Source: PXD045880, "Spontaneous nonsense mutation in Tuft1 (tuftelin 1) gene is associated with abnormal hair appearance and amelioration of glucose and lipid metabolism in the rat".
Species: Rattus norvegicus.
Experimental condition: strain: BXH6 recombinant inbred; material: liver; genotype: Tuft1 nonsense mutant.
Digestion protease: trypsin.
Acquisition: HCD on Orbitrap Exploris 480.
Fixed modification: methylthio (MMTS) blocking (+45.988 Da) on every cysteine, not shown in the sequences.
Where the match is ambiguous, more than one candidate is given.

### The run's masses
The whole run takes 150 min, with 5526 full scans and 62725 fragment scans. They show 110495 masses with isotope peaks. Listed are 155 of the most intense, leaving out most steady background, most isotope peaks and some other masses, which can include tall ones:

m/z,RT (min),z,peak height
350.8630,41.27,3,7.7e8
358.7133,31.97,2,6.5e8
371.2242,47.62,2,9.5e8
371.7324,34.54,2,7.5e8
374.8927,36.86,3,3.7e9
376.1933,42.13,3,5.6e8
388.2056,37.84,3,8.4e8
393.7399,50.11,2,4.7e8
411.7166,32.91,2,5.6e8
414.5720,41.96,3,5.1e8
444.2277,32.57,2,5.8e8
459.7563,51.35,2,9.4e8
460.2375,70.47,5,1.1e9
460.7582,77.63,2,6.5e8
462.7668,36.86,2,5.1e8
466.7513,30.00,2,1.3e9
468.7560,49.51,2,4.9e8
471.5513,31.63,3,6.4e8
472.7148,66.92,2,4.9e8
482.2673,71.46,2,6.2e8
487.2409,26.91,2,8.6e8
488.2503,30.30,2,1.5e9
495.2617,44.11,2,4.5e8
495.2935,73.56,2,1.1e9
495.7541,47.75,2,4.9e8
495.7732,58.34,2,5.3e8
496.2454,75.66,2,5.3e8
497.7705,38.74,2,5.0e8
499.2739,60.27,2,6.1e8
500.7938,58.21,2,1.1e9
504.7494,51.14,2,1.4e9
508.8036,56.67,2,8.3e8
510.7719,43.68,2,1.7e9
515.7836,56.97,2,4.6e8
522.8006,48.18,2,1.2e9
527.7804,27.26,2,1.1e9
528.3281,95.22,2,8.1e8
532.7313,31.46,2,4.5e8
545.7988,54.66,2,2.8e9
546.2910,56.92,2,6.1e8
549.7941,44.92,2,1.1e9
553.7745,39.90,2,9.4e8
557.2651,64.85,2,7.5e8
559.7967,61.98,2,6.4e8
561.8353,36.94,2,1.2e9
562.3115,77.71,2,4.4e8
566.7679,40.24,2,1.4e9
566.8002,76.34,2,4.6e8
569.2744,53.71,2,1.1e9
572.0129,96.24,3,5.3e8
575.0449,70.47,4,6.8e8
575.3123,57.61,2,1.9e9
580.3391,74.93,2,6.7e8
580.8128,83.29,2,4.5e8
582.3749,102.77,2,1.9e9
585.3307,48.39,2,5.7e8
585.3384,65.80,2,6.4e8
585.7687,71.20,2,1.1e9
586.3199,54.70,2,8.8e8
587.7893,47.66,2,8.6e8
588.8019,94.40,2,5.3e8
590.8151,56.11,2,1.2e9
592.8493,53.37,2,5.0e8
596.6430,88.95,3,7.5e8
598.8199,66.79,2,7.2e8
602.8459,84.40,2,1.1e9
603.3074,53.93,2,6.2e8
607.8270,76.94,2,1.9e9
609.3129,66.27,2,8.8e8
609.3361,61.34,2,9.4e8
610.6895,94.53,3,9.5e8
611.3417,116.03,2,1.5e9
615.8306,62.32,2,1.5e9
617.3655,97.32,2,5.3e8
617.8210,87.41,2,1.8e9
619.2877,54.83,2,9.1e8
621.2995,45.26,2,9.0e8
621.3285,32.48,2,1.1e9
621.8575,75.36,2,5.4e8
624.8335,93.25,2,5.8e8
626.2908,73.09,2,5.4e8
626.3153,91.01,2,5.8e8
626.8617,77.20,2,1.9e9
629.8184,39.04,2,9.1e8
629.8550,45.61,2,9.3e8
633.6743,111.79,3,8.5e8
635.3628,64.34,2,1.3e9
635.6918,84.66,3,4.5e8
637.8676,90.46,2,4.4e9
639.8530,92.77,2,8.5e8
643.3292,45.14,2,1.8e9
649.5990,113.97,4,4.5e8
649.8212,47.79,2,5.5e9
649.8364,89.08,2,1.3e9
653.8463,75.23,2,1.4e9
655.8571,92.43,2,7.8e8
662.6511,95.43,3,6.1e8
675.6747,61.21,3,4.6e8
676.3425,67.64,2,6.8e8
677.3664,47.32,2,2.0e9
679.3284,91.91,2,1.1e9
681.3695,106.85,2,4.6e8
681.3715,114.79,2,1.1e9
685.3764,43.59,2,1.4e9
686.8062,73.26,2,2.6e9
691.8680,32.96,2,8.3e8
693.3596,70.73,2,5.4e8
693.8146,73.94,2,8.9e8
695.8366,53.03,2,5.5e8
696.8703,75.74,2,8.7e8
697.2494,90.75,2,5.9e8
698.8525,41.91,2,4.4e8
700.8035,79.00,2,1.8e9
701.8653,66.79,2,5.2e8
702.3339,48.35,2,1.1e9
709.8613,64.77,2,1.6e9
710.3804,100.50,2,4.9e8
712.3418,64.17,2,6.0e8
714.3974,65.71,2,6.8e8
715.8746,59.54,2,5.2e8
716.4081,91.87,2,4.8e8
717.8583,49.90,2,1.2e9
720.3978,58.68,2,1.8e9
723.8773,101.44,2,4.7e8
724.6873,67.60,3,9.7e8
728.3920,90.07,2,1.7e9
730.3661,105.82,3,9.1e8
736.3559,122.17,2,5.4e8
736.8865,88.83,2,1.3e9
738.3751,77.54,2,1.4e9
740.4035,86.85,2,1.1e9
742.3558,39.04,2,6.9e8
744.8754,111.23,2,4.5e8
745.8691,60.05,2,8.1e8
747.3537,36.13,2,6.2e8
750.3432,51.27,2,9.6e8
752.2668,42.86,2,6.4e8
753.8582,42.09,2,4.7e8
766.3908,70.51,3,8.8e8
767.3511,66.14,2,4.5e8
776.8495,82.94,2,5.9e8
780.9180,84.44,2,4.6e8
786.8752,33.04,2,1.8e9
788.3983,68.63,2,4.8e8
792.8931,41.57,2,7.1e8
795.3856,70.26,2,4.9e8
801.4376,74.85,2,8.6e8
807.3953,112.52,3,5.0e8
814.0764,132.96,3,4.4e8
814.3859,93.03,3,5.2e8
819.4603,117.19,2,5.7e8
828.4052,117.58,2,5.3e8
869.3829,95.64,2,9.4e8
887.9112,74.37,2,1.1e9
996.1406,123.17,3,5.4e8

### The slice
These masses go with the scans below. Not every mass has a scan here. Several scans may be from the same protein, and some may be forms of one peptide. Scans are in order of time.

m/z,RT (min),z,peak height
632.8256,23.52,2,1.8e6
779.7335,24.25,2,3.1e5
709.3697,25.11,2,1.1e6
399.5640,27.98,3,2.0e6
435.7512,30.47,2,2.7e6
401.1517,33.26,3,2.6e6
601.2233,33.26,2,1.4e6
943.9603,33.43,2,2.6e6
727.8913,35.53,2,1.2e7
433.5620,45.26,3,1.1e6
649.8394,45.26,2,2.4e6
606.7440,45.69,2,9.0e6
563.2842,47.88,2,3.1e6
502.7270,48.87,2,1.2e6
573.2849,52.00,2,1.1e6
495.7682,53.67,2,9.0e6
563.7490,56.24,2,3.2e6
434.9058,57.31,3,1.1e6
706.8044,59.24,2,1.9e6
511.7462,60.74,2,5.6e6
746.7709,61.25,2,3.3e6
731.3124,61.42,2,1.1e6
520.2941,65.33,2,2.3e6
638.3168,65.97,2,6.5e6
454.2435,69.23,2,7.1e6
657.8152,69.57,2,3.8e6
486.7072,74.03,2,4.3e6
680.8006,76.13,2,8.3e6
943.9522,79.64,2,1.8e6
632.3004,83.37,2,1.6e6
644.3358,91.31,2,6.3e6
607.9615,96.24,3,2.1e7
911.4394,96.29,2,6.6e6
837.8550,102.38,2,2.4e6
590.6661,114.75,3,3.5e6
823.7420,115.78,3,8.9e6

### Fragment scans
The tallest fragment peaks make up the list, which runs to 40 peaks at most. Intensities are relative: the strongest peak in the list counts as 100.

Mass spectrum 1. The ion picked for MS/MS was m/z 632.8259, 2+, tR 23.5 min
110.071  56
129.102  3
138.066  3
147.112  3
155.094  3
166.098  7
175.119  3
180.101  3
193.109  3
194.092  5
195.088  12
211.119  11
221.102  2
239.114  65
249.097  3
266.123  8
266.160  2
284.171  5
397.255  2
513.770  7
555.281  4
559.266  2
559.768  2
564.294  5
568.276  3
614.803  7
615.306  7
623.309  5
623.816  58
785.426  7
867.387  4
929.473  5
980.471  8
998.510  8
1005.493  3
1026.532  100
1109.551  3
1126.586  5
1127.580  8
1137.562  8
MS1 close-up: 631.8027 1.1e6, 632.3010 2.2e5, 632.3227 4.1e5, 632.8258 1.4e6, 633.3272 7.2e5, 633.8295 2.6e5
Plausible peptides:
  HTPGSPTNLANR (prob. 0.90)
Assigned peaks: 110.07 (immonium H) | 175.12 (y1) | 211.12 (a2) | 221.10 (b2-H2O) | 239.11 (b2) | 513.77 (y10++) | 559.27 (b6-H2O) | 564.29 (y11++) | 623.82 (parent-H2O++) | 785.43 (y7) | 929.47 (y9) | 1026.53 (y10) | 1127.58 (y11)

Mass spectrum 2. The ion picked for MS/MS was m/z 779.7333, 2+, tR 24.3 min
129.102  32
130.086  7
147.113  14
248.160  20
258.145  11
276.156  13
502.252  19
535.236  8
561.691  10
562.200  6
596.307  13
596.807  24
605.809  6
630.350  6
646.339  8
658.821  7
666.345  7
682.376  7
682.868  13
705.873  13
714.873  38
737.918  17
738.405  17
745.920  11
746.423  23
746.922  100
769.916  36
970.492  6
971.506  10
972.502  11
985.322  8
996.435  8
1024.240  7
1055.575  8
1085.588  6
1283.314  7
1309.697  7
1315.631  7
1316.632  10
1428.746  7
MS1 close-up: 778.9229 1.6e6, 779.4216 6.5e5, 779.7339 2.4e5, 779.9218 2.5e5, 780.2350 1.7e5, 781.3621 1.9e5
Plausible peptides:
  CDGDHDCADGSDEK (prob. 0.90)
Assigned peaks: 129.10 (y1-H2O) | 130.09 (y1-NH3) | 147.11 (y1) | 258.15 (y2-H2O) | 276.16 (y2) | 535.24 (y5) | 561.69 (y10++) | 985.32 (y9) | 1024.24 (b9) | 1283.31 (b12)

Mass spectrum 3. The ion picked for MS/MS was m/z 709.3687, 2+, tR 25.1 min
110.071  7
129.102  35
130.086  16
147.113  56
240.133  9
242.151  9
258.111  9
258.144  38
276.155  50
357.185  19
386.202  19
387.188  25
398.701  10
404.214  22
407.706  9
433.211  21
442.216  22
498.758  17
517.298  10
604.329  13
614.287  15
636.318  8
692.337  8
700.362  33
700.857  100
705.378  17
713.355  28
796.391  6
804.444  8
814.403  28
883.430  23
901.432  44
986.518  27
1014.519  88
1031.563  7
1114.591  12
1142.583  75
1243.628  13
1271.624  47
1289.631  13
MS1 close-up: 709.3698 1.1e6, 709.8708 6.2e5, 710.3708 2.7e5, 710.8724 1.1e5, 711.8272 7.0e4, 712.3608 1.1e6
Plausible peptides:
  RAEQEVTSLQEK (prob. 0.99)
Assigned peaks: 129.10 (y1-H2O) | 130.09 (y1-NH3) | 147.11 (y1) | 242.15 (int LQ) | 258.14 (y2-H2O) | 276.16 (y2) | 357.19 (b3) | 386.20 (y3-H2O) | 387.19 (y3-NH3) | 398.70 (b7-H2O++) | 404.21 (y3) | 407.71 (b7++) | 442.22 (b8-H2O++) | 498.76 (b9-H2O++) | 517.30 (y4) | 604.33 (y5) | 614.29 (b5) | 636.32 (b11++) | 700.36 (parent-H2O++) | 700.86 (parent-NH3++) | 705.38 (y6) | 713.36 (b6) | 796.39 (b7-H2O) | 804.44 (y7) | 814.40 (b7) | 883.43 (b8-H2O) | 901.43 (b8) | 1014.52 (b9) | 1114.59 (a10) | 1142.58 (b10) | 1243.63 (y11-H2O) | 1271.62 (b11)

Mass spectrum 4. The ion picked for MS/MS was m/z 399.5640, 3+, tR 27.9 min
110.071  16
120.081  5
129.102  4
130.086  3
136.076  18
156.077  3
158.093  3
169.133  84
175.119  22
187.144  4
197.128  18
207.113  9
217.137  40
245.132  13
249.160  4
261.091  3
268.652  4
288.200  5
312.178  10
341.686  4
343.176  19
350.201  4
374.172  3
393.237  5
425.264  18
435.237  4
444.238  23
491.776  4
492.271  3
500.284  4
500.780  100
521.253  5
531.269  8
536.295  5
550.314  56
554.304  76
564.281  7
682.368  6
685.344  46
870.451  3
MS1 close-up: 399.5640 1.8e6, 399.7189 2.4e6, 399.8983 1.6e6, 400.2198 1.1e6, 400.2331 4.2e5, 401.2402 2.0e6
Plausible peptides:
  PVLSTPSRPSR (prob. 0.98)
Assigned peaks: 158.09 (y1-NH3) | 169.13 (a2) | 175.12 (y1) | 197.13 (b2) | 341.69 (y6-NH3++) | 350.20 (y6++) | 435.24 (y8-H2O++) | 444.24 (y8++) | 491.78 (y9-H2O++) | 492.27 (y9-NH3++) | 500.78 (y9++) | 550.31 (y10++)

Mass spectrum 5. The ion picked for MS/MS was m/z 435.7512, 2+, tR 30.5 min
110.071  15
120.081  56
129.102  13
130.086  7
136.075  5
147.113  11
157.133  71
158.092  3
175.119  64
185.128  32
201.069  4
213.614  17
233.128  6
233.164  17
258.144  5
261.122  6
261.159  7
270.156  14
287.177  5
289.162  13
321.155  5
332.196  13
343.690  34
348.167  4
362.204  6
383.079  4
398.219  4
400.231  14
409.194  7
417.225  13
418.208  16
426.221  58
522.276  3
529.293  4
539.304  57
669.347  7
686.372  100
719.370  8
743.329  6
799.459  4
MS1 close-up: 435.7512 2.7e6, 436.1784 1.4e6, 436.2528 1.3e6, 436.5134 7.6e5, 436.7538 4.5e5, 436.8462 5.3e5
Plausible peptides:
  ALFLHNR (prob. 0.99)
Assigned peaks: 110.07 (immonium H) | 120.08 (immonium F) | 157.13 (a2) | 158.09 (y1-NH3) | 175.12 (y1) | 185.13 (b2) | 233.16 (int LF-CO) | 261.16 (int LF) | 270.16 (y4++) | 289.16 (y2) | 332.20 (b3) | 343.69 (y5++) | 398.22 (int FLH) | 400.23 (y6++) | 409.19 (y3-NH3) | 426.22 (y3) | 522.28 (y4-NH3) | 539.30 (y4) | 669.35 (y5-NH3) | 686.37 (y5) | 799.46 (y6)

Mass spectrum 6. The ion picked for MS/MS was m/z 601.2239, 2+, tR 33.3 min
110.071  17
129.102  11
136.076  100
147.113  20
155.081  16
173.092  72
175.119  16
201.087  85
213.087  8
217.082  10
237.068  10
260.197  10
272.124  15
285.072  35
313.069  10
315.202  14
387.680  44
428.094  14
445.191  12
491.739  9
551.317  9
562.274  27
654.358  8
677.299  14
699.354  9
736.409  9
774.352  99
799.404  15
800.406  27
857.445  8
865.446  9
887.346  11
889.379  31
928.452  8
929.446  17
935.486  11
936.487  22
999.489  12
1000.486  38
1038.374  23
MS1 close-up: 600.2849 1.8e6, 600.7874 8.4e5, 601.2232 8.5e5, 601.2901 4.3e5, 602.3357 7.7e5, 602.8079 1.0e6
Plausible peptides:
  YCDPDSYHR (prob. 0.99)
Assigned peaks: 110.07 (immonium H) | 136.08 (immonium Y) | 175.12 (y1) | 213.09 (int DP) | 285.07 (a2) | 313.07 (b2) | 387.68 (y6++) | 428.09 (b3) | 445.19 (y7++) | 562.27 (y4) | 677.30 (y5) | 774.35 (y6) | 889.38 (y7) | 1038.37 (y8)

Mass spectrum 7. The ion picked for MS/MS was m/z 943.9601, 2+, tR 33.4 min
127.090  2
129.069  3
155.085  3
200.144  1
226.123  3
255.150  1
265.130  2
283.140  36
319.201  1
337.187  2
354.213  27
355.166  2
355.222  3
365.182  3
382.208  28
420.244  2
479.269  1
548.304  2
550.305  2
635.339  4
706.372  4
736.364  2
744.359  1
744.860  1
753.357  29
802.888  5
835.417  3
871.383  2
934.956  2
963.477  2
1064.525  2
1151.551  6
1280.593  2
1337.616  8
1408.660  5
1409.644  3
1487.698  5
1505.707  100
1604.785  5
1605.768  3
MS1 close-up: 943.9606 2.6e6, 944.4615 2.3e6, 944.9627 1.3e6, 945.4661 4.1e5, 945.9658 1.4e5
Plausible peptides:
  GPQVPAGESTQEASGATTAK (prob. 0.99)
Assigned peaks: 255.15 (a3) | 265.13 (b3-H2O) | 283.14 (b3) | 319.20 (y3) | 354.21 (a4) | 365.18 (b4-NH3) | 382.21 (b4) | 420.24 (y4) | 479.27 (b5) | 548.30 (y6) | 550.31 (b6) | 635.34 (y7) | 706.37 (y8) | 736.36 (b8) | 744.36 (y16-H2O++) | 744.86 (y16-H2O++ iso1) | 753.36 (y16++) | 802.89 (y17++) | 835.42 (y9) | 934.96 (parent-H2O++) | 963.48 (y10) | 1064.53 (y11) | 1151.55 (y12) | 1280.59 (y13) | 1337.62 (y14) | 1408.66 (y15) | 1487.70 (y16-H2O) | 1505.71 (y16) | 1604.79 (y17)

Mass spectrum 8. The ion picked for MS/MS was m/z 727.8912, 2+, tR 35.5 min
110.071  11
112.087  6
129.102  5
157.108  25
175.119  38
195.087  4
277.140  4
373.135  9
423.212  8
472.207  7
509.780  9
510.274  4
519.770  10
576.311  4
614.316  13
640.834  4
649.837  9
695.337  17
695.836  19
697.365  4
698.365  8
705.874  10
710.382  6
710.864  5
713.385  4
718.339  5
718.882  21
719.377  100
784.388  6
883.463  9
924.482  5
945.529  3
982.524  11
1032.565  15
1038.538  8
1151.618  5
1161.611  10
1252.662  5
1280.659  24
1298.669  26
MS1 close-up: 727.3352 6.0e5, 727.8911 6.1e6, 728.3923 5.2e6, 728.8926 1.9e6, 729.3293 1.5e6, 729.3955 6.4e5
Plausible peptides:
  RHESLTSLNLER (prob. 0.99)
Assigned peaks: 110.07 (immonium H) | 112.09 (immonium R-NH3) | 157.11 (y1-H2O) | 175.12 (y1) | 277.14 (b2-NH3) | 423.21 (b3) | 519.77 (b9++) | 576.31 (b10++) | 640.83 (b11++) | 649.84 (y11++) | 718.88 (parent-H2O++) | 719.38 (parent-NH3++) | 924.48 (b8) | 945.53 (y8) | 1032.57 (y9) | 1038.54 (b9) | 1151.62 (b10) | 1161.61 (y10) | 1252.66 (a11) | 1280.66 (b11) | 1298.67 (y11)

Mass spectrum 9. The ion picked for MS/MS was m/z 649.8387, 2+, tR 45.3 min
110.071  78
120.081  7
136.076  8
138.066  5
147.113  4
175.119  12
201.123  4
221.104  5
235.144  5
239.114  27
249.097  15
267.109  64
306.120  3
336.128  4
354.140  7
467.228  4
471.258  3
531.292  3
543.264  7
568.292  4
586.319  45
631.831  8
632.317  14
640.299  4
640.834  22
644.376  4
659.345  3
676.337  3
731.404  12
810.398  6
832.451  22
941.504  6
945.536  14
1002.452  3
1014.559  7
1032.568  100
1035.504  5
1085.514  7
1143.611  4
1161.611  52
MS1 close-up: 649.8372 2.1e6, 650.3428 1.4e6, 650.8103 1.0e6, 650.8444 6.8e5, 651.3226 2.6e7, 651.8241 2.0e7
Relative to scan 8, the neutral mass is about 156.11 Da lighter. Shared peaks include that scan's y1, y8, y9 and y10. Shifted by that mass: scan 8's b3 to 267.11 (b2 here).
Plausible peptides:
  HESLTSLNLER (prob. 0.99)
Assigned peaks: 110.07 (immonium H) | 175.12 (y1) | 201.12 (int SL) | 239.11 (a2) | 249.10 (b2-H2O) | 267.11 (b2) | 336.13 (b3-H2O) | 354.14 (b3) | 467.23 (b4) | 531.29 (y4) | 640.83 (parent-H2O++) | 644.38 (y5) | 731.40 (y6) | 832.45 (y7) | 945.54 (y8) | 1014.56 (y9-H2O) | 1032.57 (y9) | 1161.61 (y10)

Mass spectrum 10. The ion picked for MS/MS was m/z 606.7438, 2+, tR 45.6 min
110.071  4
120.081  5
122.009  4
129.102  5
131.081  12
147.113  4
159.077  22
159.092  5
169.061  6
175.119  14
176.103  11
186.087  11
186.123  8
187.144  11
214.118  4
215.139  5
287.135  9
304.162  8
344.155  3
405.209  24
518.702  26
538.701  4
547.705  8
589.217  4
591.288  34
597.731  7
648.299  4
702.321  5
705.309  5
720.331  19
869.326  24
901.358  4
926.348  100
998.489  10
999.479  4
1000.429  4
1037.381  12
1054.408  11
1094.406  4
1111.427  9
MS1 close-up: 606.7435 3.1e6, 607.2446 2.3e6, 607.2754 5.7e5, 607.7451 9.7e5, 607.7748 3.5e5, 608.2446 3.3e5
Plausible peptides:
  TGQGCEWTER (prob. 0.99)
Assigned peaks: 131.08 (a2) | 159.08 (b2) | 159.09 (immonium W) | 175.12 (y1) | 186.09 (int GQ) | 287.14 (b3) | 304.16 (y2) | 344.16 (b4) | 405.21 (y3) | 518.70 (y8-H2O++) | 547.71 (y9-NH3++) | 591.29 (y4) | 597.73 (parent-H2O++) | 702.32 (y5-H2O) | 720.33 (y5) | 869.33 (y6) | 926.35 (y7) | 1037.38 (y8-NH3) | 1054.41 (y8) | 1094.41 (y9-NH3) | 1111.43 (y9)

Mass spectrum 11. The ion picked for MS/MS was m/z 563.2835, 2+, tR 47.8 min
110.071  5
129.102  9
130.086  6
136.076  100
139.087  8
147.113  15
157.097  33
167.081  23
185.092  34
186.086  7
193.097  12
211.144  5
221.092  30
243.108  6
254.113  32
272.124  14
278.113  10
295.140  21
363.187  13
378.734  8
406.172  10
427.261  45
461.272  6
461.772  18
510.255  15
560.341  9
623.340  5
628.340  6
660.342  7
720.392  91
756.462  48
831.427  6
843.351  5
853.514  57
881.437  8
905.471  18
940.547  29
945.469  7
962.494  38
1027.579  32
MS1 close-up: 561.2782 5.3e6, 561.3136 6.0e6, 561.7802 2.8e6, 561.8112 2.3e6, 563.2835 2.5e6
Plausible peptides:
  YGGQPLFSEK (prob. 0.99)
Assigned peaks: 129.10 (y1-H2O) | 130.09 (y1-NH3) | 136.08 (immonium Y) | 147.11 (y1) | 186.09 (int GQ) | 193.10 (a2) | 211.14 (int PL) | 221.09 (b2) | 243.11 (int GGQ) | 278.11 (b3) | 363.19 (y3) | 406.17 (b4) | 510.26 (y4) | 623.34 (y5) | 720.39 (y6) | 831.43 (y7-NH3) | 905.47 (y8) | 945.47 (y9-NH3) | 962.49 (y9)

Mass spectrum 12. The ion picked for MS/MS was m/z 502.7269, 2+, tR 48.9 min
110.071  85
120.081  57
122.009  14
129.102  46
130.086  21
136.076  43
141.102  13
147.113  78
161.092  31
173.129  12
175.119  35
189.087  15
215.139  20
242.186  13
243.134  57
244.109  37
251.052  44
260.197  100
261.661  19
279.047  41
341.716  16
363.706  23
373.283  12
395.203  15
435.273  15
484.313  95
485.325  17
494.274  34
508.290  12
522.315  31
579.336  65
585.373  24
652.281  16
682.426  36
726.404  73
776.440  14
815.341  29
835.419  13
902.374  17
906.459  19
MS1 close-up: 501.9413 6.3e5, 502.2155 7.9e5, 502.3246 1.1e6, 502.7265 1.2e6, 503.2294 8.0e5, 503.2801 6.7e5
Plausible peptides:
  CEFGPLHR (prob. 0.98)
Assigned peaks: 110.07 (immonium H) | 120.08 (immonium F) | 122.01 (a1) | 175.12 (y1) | 251.05 (a2) | 261.66 (y4++) | 279.05 (b2) | 363.71 (y6++) | 522.32 (y4) | 579.34 (y5) | 726.40 (y6)

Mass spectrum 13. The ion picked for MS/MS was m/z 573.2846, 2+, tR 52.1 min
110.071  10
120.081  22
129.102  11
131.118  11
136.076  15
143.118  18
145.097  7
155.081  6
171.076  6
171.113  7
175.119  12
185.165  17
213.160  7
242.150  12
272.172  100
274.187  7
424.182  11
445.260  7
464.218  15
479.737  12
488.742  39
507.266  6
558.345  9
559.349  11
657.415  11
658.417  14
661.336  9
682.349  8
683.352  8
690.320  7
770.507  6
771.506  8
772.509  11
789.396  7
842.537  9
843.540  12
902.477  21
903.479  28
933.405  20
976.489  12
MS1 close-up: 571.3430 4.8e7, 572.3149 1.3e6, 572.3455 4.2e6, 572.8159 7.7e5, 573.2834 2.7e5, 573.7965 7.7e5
Plausible peptides:
  IVNEWDDVR (prob. 0.90)
Assigned peaks: 175.12 (y1) | 185.17 (a2) | 213.16 (b2) | 274.19 (y2) | 690.32 (y5) | 933.41 (y7)

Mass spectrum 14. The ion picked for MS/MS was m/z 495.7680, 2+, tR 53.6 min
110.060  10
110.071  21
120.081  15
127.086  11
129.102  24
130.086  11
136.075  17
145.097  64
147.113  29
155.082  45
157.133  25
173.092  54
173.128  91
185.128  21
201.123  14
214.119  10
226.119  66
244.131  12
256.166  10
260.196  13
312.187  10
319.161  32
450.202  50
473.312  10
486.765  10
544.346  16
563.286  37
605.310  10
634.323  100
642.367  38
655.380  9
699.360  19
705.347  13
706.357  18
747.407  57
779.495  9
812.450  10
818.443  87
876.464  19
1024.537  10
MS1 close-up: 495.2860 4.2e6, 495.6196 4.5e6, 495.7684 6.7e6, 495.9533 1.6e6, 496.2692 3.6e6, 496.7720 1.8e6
Plausible peptides:
  ATALAIMGDK (prob. 0.99)
Assigned peaks: 129.10 (y1-H2O) | 130.09 (y1-NH3) | 145.10 (a2) | 147.11 (y1) | 155.08 (b2-H2O) | 157.13 (int AL-CO) | 173.09 (b2) | 185.13 (int AL) | 226.12 (b3-H2O) | 244.13 (b3) | 256.17 (int ALA) | 319.16 (y3) | 450.20 (y4) | 486.77 (parent-H2O++) | 563.29 (y5) | 634.32 (y6) | 747.41 (y7) | 818.44 (y8)
Another precursor seems to contribute: SINRPMLQAAAALK [z=3] - 201.12 (b2) | 260.20 (y2) | 473.31 (y5) | 544.35 (y6) | 699.36 (b6) | 812.45 (b7)

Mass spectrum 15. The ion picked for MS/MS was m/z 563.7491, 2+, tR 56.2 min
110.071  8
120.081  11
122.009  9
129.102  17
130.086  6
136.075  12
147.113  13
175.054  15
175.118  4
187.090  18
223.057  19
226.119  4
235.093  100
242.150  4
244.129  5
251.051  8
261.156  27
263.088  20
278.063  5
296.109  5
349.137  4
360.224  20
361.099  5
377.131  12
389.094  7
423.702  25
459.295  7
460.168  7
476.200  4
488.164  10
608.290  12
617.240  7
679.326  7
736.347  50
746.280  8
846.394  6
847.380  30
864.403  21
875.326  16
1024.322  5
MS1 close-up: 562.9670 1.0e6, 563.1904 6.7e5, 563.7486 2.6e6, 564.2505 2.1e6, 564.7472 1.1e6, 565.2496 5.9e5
Plausible peptides:
  CLQGACVVNK (prob. 0.99)
Assigned peaks: 122.01 (a1) | 129.10 (y1-H2O) | 130.09 (y1-NH3) | 147.11 (y1) | 235.09 (a2) | 242.15 (int LQ) | 244.13 (y2-NH3) | 261.16 (y2) | 263.09 (b2) | 278.06 (int GAC) | 360.22 (y3) | 377.13 (int GACV) | 459.30 (y4) | 608.29 (y5) | 679.33 (y6) | 736.35 (y7) | 847.38 (y8-NH3) | 864.40 (y8)

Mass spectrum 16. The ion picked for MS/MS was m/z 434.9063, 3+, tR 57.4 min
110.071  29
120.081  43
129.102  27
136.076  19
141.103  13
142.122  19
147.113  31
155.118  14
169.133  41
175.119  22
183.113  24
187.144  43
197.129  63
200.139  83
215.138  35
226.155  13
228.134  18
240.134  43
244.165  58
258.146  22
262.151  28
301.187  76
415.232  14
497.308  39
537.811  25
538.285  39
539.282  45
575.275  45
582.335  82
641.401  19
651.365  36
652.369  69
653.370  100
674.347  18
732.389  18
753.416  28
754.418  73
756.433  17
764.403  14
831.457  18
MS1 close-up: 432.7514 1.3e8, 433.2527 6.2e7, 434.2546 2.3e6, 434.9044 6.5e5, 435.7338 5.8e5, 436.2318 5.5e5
Plausible peptides:
  LNWGHIPVNPR (prob. 0.90)
Assigned peaks: 110.07 (immonium H) | 175.12 (y1) | 200.14 (a2) | 228.13 (b2) | 538.29 (y9++) | 582.34 (y5)

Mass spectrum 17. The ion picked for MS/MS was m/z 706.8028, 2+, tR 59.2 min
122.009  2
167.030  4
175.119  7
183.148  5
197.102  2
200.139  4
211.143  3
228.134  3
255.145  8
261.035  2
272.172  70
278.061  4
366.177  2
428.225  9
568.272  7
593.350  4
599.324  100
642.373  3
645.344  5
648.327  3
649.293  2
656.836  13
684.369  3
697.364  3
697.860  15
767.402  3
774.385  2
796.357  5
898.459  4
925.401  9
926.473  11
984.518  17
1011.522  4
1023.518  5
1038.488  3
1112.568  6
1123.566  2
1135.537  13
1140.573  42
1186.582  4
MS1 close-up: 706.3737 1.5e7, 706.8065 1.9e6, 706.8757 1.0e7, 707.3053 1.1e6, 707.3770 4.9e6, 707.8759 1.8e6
Plausible peptides:
  CQPIEFDSTGNR (prob. 0.90)
Assigned peaks: 122.01 (a1) | 175.12 (y1) | 261.04 (b2-NH3) | 278.06 (b2) | 568.27 (y10++) | 649.29 (y6) | 796.36 (y7) | 925.40 (y8) | 1038.49 (y9) | 1135.54 (y10)

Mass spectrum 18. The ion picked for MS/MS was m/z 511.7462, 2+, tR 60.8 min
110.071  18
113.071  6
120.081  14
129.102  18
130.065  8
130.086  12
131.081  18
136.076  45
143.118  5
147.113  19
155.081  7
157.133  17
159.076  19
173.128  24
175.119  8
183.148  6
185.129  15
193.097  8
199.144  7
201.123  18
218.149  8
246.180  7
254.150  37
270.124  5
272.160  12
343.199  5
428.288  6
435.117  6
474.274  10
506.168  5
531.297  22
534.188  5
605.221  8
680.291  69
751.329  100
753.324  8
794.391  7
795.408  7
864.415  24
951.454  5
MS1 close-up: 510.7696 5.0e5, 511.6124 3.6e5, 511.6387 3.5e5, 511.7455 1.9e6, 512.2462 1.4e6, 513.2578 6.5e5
Plausible peptides:
  ASLACGPMVK (prob. 0.99)
Assigned peaks: 129.10 (y1-H2O) | 130.09 (y1-NH3) | 131.08 (a2) | 147.11 (y1) | 155.08 (int GP) | 157.13 (int LA-CO) | 159.08 (b2) | 173.13 (int SL-CO) | 185.13 (int LA) | 201.12 (int SL) | 246.18 (y2) | 254.15 (b3-H2O) | 272.16 (b3) | 343.20 (b4) | 435.12 (int CGPM) | 474.27 (y4) | 531.30 (y5) | 680.29 (y6) | 751.33 (y7) | 864.42 (y8) | 951.45 (y9)

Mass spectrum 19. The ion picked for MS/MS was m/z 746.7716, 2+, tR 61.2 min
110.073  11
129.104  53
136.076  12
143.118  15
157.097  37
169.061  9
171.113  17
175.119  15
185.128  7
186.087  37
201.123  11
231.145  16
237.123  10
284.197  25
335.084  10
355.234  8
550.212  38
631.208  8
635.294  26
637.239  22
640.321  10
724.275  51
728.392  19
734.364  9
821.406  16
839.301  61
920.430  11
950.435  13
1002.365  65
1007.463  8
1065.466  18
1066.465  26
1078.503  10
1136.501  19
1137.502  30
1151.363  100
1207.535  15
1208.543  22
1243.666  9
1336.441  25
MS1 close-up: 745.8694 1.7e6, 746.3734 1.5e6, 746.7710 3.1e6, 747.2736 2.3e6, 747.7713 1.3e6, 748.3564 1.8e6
Plausible peptides:
  GVGQCYDSSPCER (prob. 0.99)
Assigned peaks: 129.10 (a2) | 136.08 (immonium Y) | 157.10 (b2) | 175.12 (y1) | 186.09 (int GQ) | 335.08 (int GQC) | 550.21 (y4) | 631.21 (y10-H2O++) | 637.24 (y5) | 724.28 (y6) | 839.30 (y7) | 1002.37 (y8) | 1151.36 (y9) | 1336.44 (y11)
Another precursor seems to contribute: GILAADESVGTMGNR [z=2] - 171.11 (b2) | 284.20 (b3) | 355.23 (b4) | 635.29 (y6) | 734.36 (y7) | 950.44 (y9) | 1065.47 (y10) | 1136.50 (y11) | 1207.54 (y12)

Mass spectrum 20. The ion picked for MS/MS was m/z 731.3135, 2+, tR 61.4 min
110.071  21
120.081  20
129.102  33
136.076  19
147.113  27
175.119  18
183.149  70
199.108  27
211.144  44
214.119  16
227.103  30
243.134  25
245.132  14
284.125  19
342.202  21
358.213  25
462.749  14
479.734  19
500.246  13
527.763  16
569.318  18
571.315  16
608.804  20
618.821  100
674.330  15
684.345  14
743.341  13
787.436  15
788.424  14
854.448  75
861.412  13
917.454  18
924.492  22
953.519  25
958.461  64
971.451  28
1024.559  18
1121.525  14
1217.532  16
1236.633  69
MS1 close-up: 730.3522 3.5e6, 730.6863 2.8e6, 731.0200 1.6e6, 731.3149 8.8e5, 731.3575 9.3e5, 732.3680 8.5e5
Plausible peptides:
  [-17.0265]-QCFHEEVEQGVK (prob. 0.90)
Assigned peaks: 110.07 (immonium H) | 120.08 (immonium F) | 129.10 (y1-H2O) | 147.11 (y1) | 527.76 (y9++) | 788.42 (y7) | 917.45 (y8)

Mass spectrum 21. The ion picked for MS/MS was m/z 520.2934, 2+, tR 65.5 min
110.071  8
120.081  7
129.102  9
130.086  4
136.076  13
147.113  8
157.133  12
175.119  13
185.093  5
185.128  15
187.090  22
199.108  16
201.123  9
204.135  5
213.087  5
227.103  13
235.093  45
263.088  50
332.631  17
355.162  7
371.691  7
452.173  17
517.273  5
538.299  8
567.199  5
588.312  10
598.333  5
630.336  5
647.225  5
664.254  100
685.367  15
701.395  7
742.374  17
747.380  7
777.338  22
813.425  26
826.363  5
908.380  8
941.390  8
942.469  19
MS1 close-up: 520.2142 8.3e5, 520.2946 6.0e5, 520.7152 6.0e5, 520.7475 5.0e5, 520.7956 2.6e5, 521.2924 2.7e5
Plausible peptides:
  ALLPHVLCK (prob. 0.90)
Assigned peaks: 110.07 (immonium H) | 129.10 (y1-H2O) | 130.09 (y1-NH3) | 147.11 (y1) | 157.13 (a2) | 185.13 (b2) | 371.69 (y6++) | 742.37 (y6)

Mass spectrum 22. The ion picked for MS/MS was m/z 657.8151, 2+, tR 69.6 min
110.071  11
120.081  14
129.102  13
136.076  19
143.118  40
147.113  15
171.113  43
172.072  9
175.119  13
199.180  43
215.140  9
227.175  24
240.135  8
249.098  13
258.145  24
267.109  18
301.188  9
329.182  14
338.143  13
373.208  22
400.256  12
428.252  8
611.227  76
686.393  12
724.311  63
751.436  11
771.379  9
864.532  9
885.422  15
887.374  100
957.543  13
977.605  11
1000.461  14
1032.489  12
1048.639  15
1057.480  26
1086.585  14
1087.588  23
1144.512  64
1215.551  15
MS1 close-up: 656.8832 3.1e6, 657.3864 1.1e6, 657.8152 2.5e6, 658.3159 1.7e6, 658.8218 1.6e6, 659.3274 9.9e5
Plausible peptides:
  VASGLYLGTCER (prob. 0.99)
Assigned peaks: 136.08 (immonium Y) | 143.12 (a2) | 171.11 (b2) | 175.12 (y1) | 240.14 (b3-H2O) | 258.15 (b3) | 329.18 (int ASGL) | 400.26 (a5) | 428.25 (b5) | 611.23 (y5) | 686.39 (b7-H2O) | 724.31 (y6) | 887.37 (y7) | 1000.46 (y8) | 1057.48 (y9) | 1144.51 (y10) | 1215.55 (y11)

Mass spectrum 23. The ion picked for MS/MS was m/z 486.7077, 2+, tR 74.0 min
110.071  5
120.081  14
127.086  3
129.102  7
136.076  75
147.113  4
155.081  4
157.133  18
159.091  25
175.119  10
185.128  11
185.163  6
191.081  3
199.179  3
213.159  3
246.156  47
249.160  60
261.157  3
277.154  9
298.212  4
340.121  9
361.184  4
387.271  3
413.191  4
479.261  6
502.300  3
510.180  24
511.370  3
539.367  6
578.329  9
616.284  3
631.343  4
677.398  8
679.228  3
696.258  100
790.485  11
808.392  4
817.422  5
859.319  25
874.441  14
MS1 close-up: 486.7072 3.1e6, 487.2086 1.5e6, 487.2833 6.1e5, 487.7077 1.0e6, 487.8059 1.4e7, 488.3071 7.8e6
Plausible peptides:
  LYWCDAR (prob. 0.99)
Assigned peaks: 136.08 (immonium Y) | 159.09 (immonium W) | 175.12 (y1) | 246.16 (y2) | 249.16 (a2) | 277.15 (b2) | 340.12 (y5-NH3++) | 361.18 (y3) | 510.18 (y4) | 679.23 (y5-NH3) | 696.26 (y5) | 859.32 (y6)

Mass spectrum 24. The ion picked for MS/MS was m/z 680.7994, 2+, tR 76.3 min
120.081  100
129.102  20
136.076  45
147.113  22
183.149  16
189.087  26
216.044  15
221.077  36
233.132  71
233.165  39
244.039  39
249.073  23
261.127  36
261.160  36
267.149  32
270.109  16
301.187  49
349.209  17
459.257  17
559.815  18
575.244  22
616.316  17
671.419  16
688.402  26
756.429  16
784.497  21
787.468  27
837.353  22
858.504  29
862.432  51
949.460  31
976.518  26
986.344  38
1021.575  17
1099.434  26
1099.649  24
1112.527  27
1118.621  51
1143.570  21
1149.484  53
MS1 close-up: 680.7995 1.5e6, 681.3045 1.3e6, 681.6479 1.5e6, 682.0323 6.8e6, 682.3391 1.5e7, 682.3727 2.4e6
Plausible peptides:
  VCYSPDFENLK (prob. 0.90)
Assigned peaks: 120.08 (immonium F) | 129.10 (y1-H2O) | 136.08 (immonium Y) | 147.11 (y1) | 221.08 (a2) | 249.07 (b2) | 862.43 (y7) | 949.46 (y8) | 1112.53 (y9)

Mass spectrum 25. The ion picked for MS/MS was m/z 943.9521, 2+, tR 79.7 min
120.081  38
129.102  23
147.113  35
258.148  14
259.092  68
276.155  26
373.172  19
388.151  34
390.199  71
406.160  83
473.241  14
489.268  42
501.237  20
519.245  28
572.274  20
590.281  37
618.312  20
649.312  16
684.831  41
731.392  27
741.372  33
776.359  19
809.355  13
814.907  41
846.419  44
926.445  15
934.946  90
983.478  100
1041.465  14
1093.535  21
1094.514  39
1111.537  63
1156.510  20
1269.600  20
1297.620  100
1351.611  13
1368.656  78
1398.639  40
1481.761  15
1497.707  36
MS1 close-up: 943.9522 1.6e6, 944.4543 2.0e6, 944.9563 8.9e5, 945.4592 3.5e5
Plausible peptides:
  EEFLAWQHDLEVNEK (prob. 0.99)
Assigned peaks: 120.08 (immonium F) | 129.10 (y1-H2O) | 147.11 (y1) | 258.15 (y2-H2O) | 259.09 (b2) | 276.16 (y2) | 373.17 (y3-NH3) | 388.15 (b3-H2O) | 390.20 (y3) | 406.16 (b3) | 489.27 (y4) | 501.24 (b4-H2O) | 519.25 (b4) | 572.27 (b5-H2O) | 590.28 (b5) | 618.31 (y5) | 649.31 (y10++) | 684.83 (y11++) | 731.39 (y6) | 741.37 (y12++) | 776.36 (b6) | 814.91 (y13++) | 846.42 (y7) | 934.95 (parent-H2O++) | 983.48 (y8) | 1093.54 (y9-H2O) | 1094.51 (y9-NH3) | 1111.54 (y9) | 1156.51 (b9) | 1269.60 (b10) | 1297.62 (y10) | 1368.66 (y11) | 1398.64 (b11) | 1497.71 (b12)

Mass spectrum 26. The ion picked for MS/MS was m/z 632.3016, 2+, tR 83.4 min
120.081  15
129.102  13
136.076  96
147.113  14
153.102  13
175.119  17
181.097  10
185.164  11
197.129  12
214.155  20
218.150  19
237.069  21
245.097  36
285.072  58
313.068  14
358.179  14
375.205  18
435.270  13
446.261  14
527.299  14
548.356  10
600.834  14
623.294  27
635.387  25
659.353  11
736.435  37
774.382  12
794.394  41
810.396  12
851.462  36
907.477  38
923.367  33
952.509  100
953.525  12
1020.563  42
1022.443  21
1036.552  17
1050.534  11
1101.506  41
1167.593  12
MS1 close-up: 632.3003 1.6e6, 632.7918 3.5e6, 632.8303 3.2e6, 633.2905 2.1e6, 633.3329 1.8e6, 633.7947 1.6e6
Plausible peptides:
  QLVCDLGNPMK (prob. 0.99)
Assigned peaks: 129.10 (y1-H2O) | 147.11 (y1) | 214.16 (a2) | 358.18 (y3-NH3) | 375.21 (y3) | 623.29 (parent-H2O++) | 659.35 (y6) | 774.38 (y7) | 923.37 (y8) | 1022.44 (y9)

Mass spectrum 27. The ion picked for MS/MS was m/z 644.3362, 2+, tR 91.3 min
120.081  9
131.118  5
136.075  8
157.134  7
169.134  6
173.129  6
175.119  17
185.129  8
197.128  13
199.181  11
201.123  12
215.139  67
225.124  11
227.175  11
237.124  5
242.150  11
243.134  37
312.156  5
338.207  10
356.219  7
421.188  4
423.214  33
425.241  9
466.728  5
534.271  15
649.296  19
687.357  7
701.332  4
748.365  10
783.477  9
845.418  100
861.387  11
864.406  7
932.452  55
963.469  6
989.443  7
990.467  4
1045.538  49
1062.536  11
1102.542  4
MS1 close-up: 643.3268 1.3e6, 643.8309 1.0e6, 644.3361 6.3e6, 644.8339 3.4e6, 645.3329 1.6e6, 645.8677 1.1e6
Plausible peptides:
  EILSPVDIMDR (prob. 0.99)
Assigned peaks: 169.13 (int PV-CO) | 173.13 (int LS-CO) | 175.12 (y1) | 197.13 (int PV) | 199.18 (int IL-CO) | 201.12 (int LS) | 215.14 (a2) | 225.12 (b2-H2O) | 227.18 (int IL) | 243.13 (b2) | 312.16 (int PVD) | 338.21 (b3-H2O) | 356.22 (b3) | 421.19 (y3) | 423.21 (y7++) | 425.24 (b4-H2O) | 466.73 (y8++) | 534.27 (y4) | 649.30 (y5) | 748.37 (y6) | 845.42 (y7) | 932.45 (y8) | 1045.54 (y9)

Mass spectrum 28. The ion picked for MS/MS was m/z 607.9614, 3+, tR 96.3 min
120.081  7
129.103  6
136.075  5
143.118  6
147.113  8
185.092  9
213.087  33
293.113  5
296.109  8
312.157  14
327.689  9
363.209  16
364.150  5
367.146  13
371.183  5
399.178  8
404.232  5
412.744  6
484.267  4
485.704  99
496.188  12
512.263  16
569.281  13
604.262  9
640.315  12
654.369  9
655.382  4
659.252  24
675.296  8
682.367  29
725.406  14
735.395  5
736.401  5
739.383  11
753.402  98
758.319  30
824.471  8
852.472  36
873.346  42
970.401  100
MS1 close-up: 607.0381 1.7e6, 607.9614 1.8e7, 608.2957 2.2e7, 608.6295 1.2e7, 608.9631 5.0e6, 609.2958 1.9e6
Plausible peptides:
  GFGHIGIAVPDVYEACK (prob. 0.99)
Assigned peaks: 120.08 (immonium F) | 129.10 (y1-H2O) | 136.08 (immonium Y) | 147.11 (y1) | 185.09 (int PD-CO) | 213.09 (int PD) | 293.11 (int YE) | 296.11 (y2) | 312.16 (int VPD) | 364.15 (int YEA) | 367.15 (y3) | 371.18 (a4) | 399.18 (b4) | 484.27 (a5) | 485.70 (y8++) | 496.19 (y4) | 512.26 (b5) | 569.28 (b6) | 604.26 (int PDVYE) | 654.37 (a7) | 659.25 (y5) | 675.30 (int PDVYEA) | 682.37 (b7) | 725.41 (a8) | 735.40 (b8-H2O) | 753.40 (b8) | 758.32 (y6) | 852.47 (b9) | 873.35 (y7) | 970.40 (y8)

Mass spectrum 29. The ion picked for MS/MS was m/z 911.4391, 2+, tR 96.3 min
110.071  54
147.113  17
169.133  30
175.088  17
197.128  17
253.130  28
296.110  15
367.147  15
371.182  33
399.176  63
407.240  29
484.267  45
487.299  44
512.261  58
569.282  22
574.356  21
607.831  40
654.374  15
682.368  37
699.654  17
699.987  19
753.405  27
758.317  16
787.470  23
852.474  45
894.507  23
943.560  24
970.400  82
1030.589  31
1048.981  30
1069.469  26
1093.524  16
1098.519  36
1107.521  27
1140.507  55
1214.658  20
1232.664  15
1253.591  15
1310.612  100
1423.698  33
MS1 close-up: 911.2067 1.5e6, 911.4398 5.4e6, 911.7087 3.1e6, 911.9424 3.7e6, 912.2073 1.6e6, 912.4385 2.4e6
Same neutral mass as scan 28, in a different charge state and at about the same time. The peaks in common include that scan's b7, b8, b9, y1, y2, y3, y6 and y8.
Plausible peptides:
  GFGHIGIAVPDVYEACK (prob. 0.99)
Assigned peaks: 110.07 (immonium H) | 147.11 (y1) | 169.13 (int VP-CO) | 197.13 (int VP) | 296.11 (y2) | 367.15 (y3) | 371.18 (a4) | 399.18 (b4) | 484.27 (a5) | 512.26 (b5) | 569.28 (b6) | 654.37 (a7) | 682.37 (b7) | 753.41 (b8) | 758.32 (y6) | 852.47 (b9) | 970.40 (y8) | 1069.47 (y9) | 1140.51 (y10) | 1253.59 (y11) | 1310.61 (y12) | 1423.70 (y13)

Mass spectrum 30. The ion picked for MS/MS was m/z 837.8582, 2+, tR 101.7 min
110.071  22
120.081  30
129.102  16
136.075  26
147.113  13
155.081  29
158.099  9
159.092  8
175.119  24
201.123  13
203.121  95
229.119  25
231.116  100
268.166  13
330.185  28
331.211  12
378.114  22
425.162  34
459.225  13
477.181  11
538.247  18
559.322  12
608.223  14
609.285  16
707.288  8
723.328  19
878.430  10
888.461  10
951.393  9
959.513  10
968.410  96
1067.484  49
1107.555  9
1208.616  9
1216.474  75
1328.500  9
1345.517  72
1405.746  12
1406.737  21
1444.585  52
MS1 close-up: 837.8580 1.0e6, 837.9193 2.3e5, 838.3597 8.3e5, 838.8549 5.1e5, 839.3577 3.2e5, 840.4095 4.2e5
Plausible peptides:
  MVVECVMNNAICTR (prob. 0.99)
Assigned peaks: 175.12 (y1) | 201.12 (int VE-CO) | 203.12 (a2) | 229.12 (int VE) | 231.12 (b2) | 330.19 (b3) | 378.11 (int VEC) | 425.16 (y3) | 459.23 (b4) | 477.18 (int VVEC) | 538.25 (y4) | 608.22 (b5) | 609.29 (y5) | 707.29 (b6) | 723.33 (y6) | 951.39 (y8-NH3) | 968.41 (y8) | 1067.48 (y9) | 1216.47 (y10) | 1328.50 (y11-NH3) | 1345.52 (y11) | 1444.59 (y12)

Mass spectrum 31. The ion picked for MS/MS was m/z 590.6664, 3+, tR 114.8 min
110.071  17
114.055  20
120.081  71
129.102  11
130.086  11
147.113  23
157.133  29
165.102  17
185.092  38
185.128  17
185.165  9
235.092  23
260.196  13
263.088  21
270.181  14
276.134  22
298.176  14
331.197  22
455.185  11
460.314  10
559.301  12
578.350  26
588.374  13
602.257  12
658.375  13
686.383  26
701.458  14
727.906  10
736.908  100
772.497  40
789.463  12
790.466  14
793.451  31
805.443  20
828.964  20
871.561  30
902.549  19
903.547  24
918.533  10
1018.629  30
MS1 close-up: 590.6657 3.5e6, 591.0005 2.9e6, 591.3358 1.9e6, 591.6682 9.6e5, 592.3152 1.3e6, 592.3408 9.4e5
Plausible peptides:
  [+42.0106]-AALTSEHFVALQSLLK (prob. 0.99)
Assigned peaks: 110.07 (immonium H) | 114.06 (b1) | 120.08 (immonium F) | 129.10 (y1-H2O) | 130.09 (y1-NH3) | 147.11 (y1) | 157.13 (int AL-CO) | 185.09 (b2) | 185.13 (int AL) | 260.20 (y2) | 270.18 (a3) | 298.18 (b3) | 455.19 (int TSEH) | 460.31 (y4) | 578.35 (y10++) | 588.37 (y5) | 686.38 (y12++) | 701.46 (y6) | 727.91 (y13-H2O++) | 736.91 (y13++) | 772.50 (y7) | 793.45 (y14++) | 828.96 (y15++) | 871.56 (y8) | 1018.63 (y9)

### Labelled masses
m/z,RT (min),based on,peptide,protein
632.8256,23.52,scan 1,HTPGSPTNLANR,Hspg2
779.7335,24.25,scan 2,CDGDHDCADGSDEK,Lrp1
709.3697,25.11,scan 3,RAEQEVTSLQEK,Evi5
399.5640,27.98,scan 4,PVLSTPSRPSR,Abcd1
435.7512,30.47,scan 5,ALFLHNR,Itgav
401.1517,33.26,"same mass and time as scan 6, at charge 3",YCDPDSYHR,U2af2
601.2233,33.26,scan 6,YCDPDSYHR,U2af2
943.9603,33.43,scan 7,GPQVPAGESTQEASGATTAK,Abcd1
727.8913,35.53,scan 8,RHESLTSLNLER,Fam162a
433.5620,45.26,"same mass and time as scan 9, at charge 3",HESLTSLNLER,Fam162a
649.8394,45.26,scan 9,HESLTSLNLER,Fam162a
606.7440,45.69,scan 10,TGQGCEWTER,Shpk
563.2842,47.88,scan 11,YGGQPLFSEK,Hnrnpul2
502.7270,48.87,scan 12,CEFGPLHR,Itga5
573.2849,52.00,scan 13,IVNEWDDVR,Evi5
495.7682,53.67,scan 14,ATALAIMGDK,Lrp1
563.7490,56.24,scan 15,CLQGACVVNK,Lrp1
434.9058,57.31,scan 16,LNWGHIPVNPR,Hspg2
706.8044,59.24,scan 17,CQPIEFDSTGNR,Itgav
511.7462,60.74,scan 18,ASLACGPMVK,Dync1h1
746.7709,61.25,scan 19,GVGQCYDSSPCER,Hspg2
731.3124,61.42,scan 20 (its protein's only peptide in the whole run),[-17.0265]-QCFHEEVEQGVK,Tmed3 (rests on one peptide)
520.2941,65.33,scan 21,ALLPHVLCK,Hnrnpul2
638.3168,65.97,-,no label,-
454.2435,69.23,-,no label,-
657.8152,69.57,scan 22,VASGLYLGTCER,Hspg2
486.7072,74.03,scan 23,LYWCDAR,Lrp1
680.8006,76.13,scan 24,VCYSPDFENLK,Gstm4
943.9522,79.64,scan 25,EEFLAWQHDLEVNEK,Prkab1
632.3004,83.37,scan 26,QLVCDLGNPMK,Itga5
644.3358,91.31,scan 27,EILSPVDIMDR,Plpp3
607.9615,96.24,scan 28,GFGHIGIAVPDVYEACK,Glo1
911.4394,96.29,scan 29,GFGHIGIAVPDVYEACK,Glo1
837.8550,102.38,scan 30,MVVECVMNNAICTR,Fabp5
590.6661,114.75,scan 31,[+42.0106]-AALTSEHFVALQSLLK,Commd9
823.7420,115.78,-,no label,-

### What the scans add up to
- Scans 1, 16, 19 and 22: 4 peptides of Heparan sulfate proteoglycan 2 (Hspg2, F1LTJ5). These scans cover residues 458-468, 1163-1174, 3726-3737 and 4116-4128 of its 4408 residues.
- Scans 2, 14, 15 and 23: 4 peptides of Prolow-density lipoprotein receptor-related protein 1 (Lrp1, G3V928). These scans cover residues 1790-1799, 2067-2073, 3595-3608 and 4348-4357 of its 4545 residues.
- Scans 3 and 13: 2 peptides of Ecotropic viral integration site 5 (Evi5, A0A8I5ZM01). These scans cover residues 169-177 and 691-702 of its 897 residues.
- Scans 4 and 7: 2 peptides of ATP-binding cassette sub-family D member 1 (Abcd1, D3ZHR2). These scans cover residues 2-12 and 46-65 of its 737 residues.
- Scans 5 and 17: 2 peptides of Integrin subunit alpha V (Itgav, F1LZX9). These scans cover residues 97-108 and 541-547 of its 1043 residues.
- Scans 8 and 9: 2 peptides of Protein FAM162A (Fam162a, Q4QQV3). These scans cover residues 129-140 of its 155 residues.
- Scans 11 and 21: 2 peptides of Heterogeneous nuclear ribonucleoprotein U-like protein 2 (Hnrnpul2, A6HZV0). These scans cover residues 275-284 and 409-417 of its 758 residues.
- Scans 12 and 26: 2 peptides of Integrin subunit alpha 5 (Itga5, A0A0G2K1E2). These scans cover residues 777-787 and 971-978 of its 1099 residues.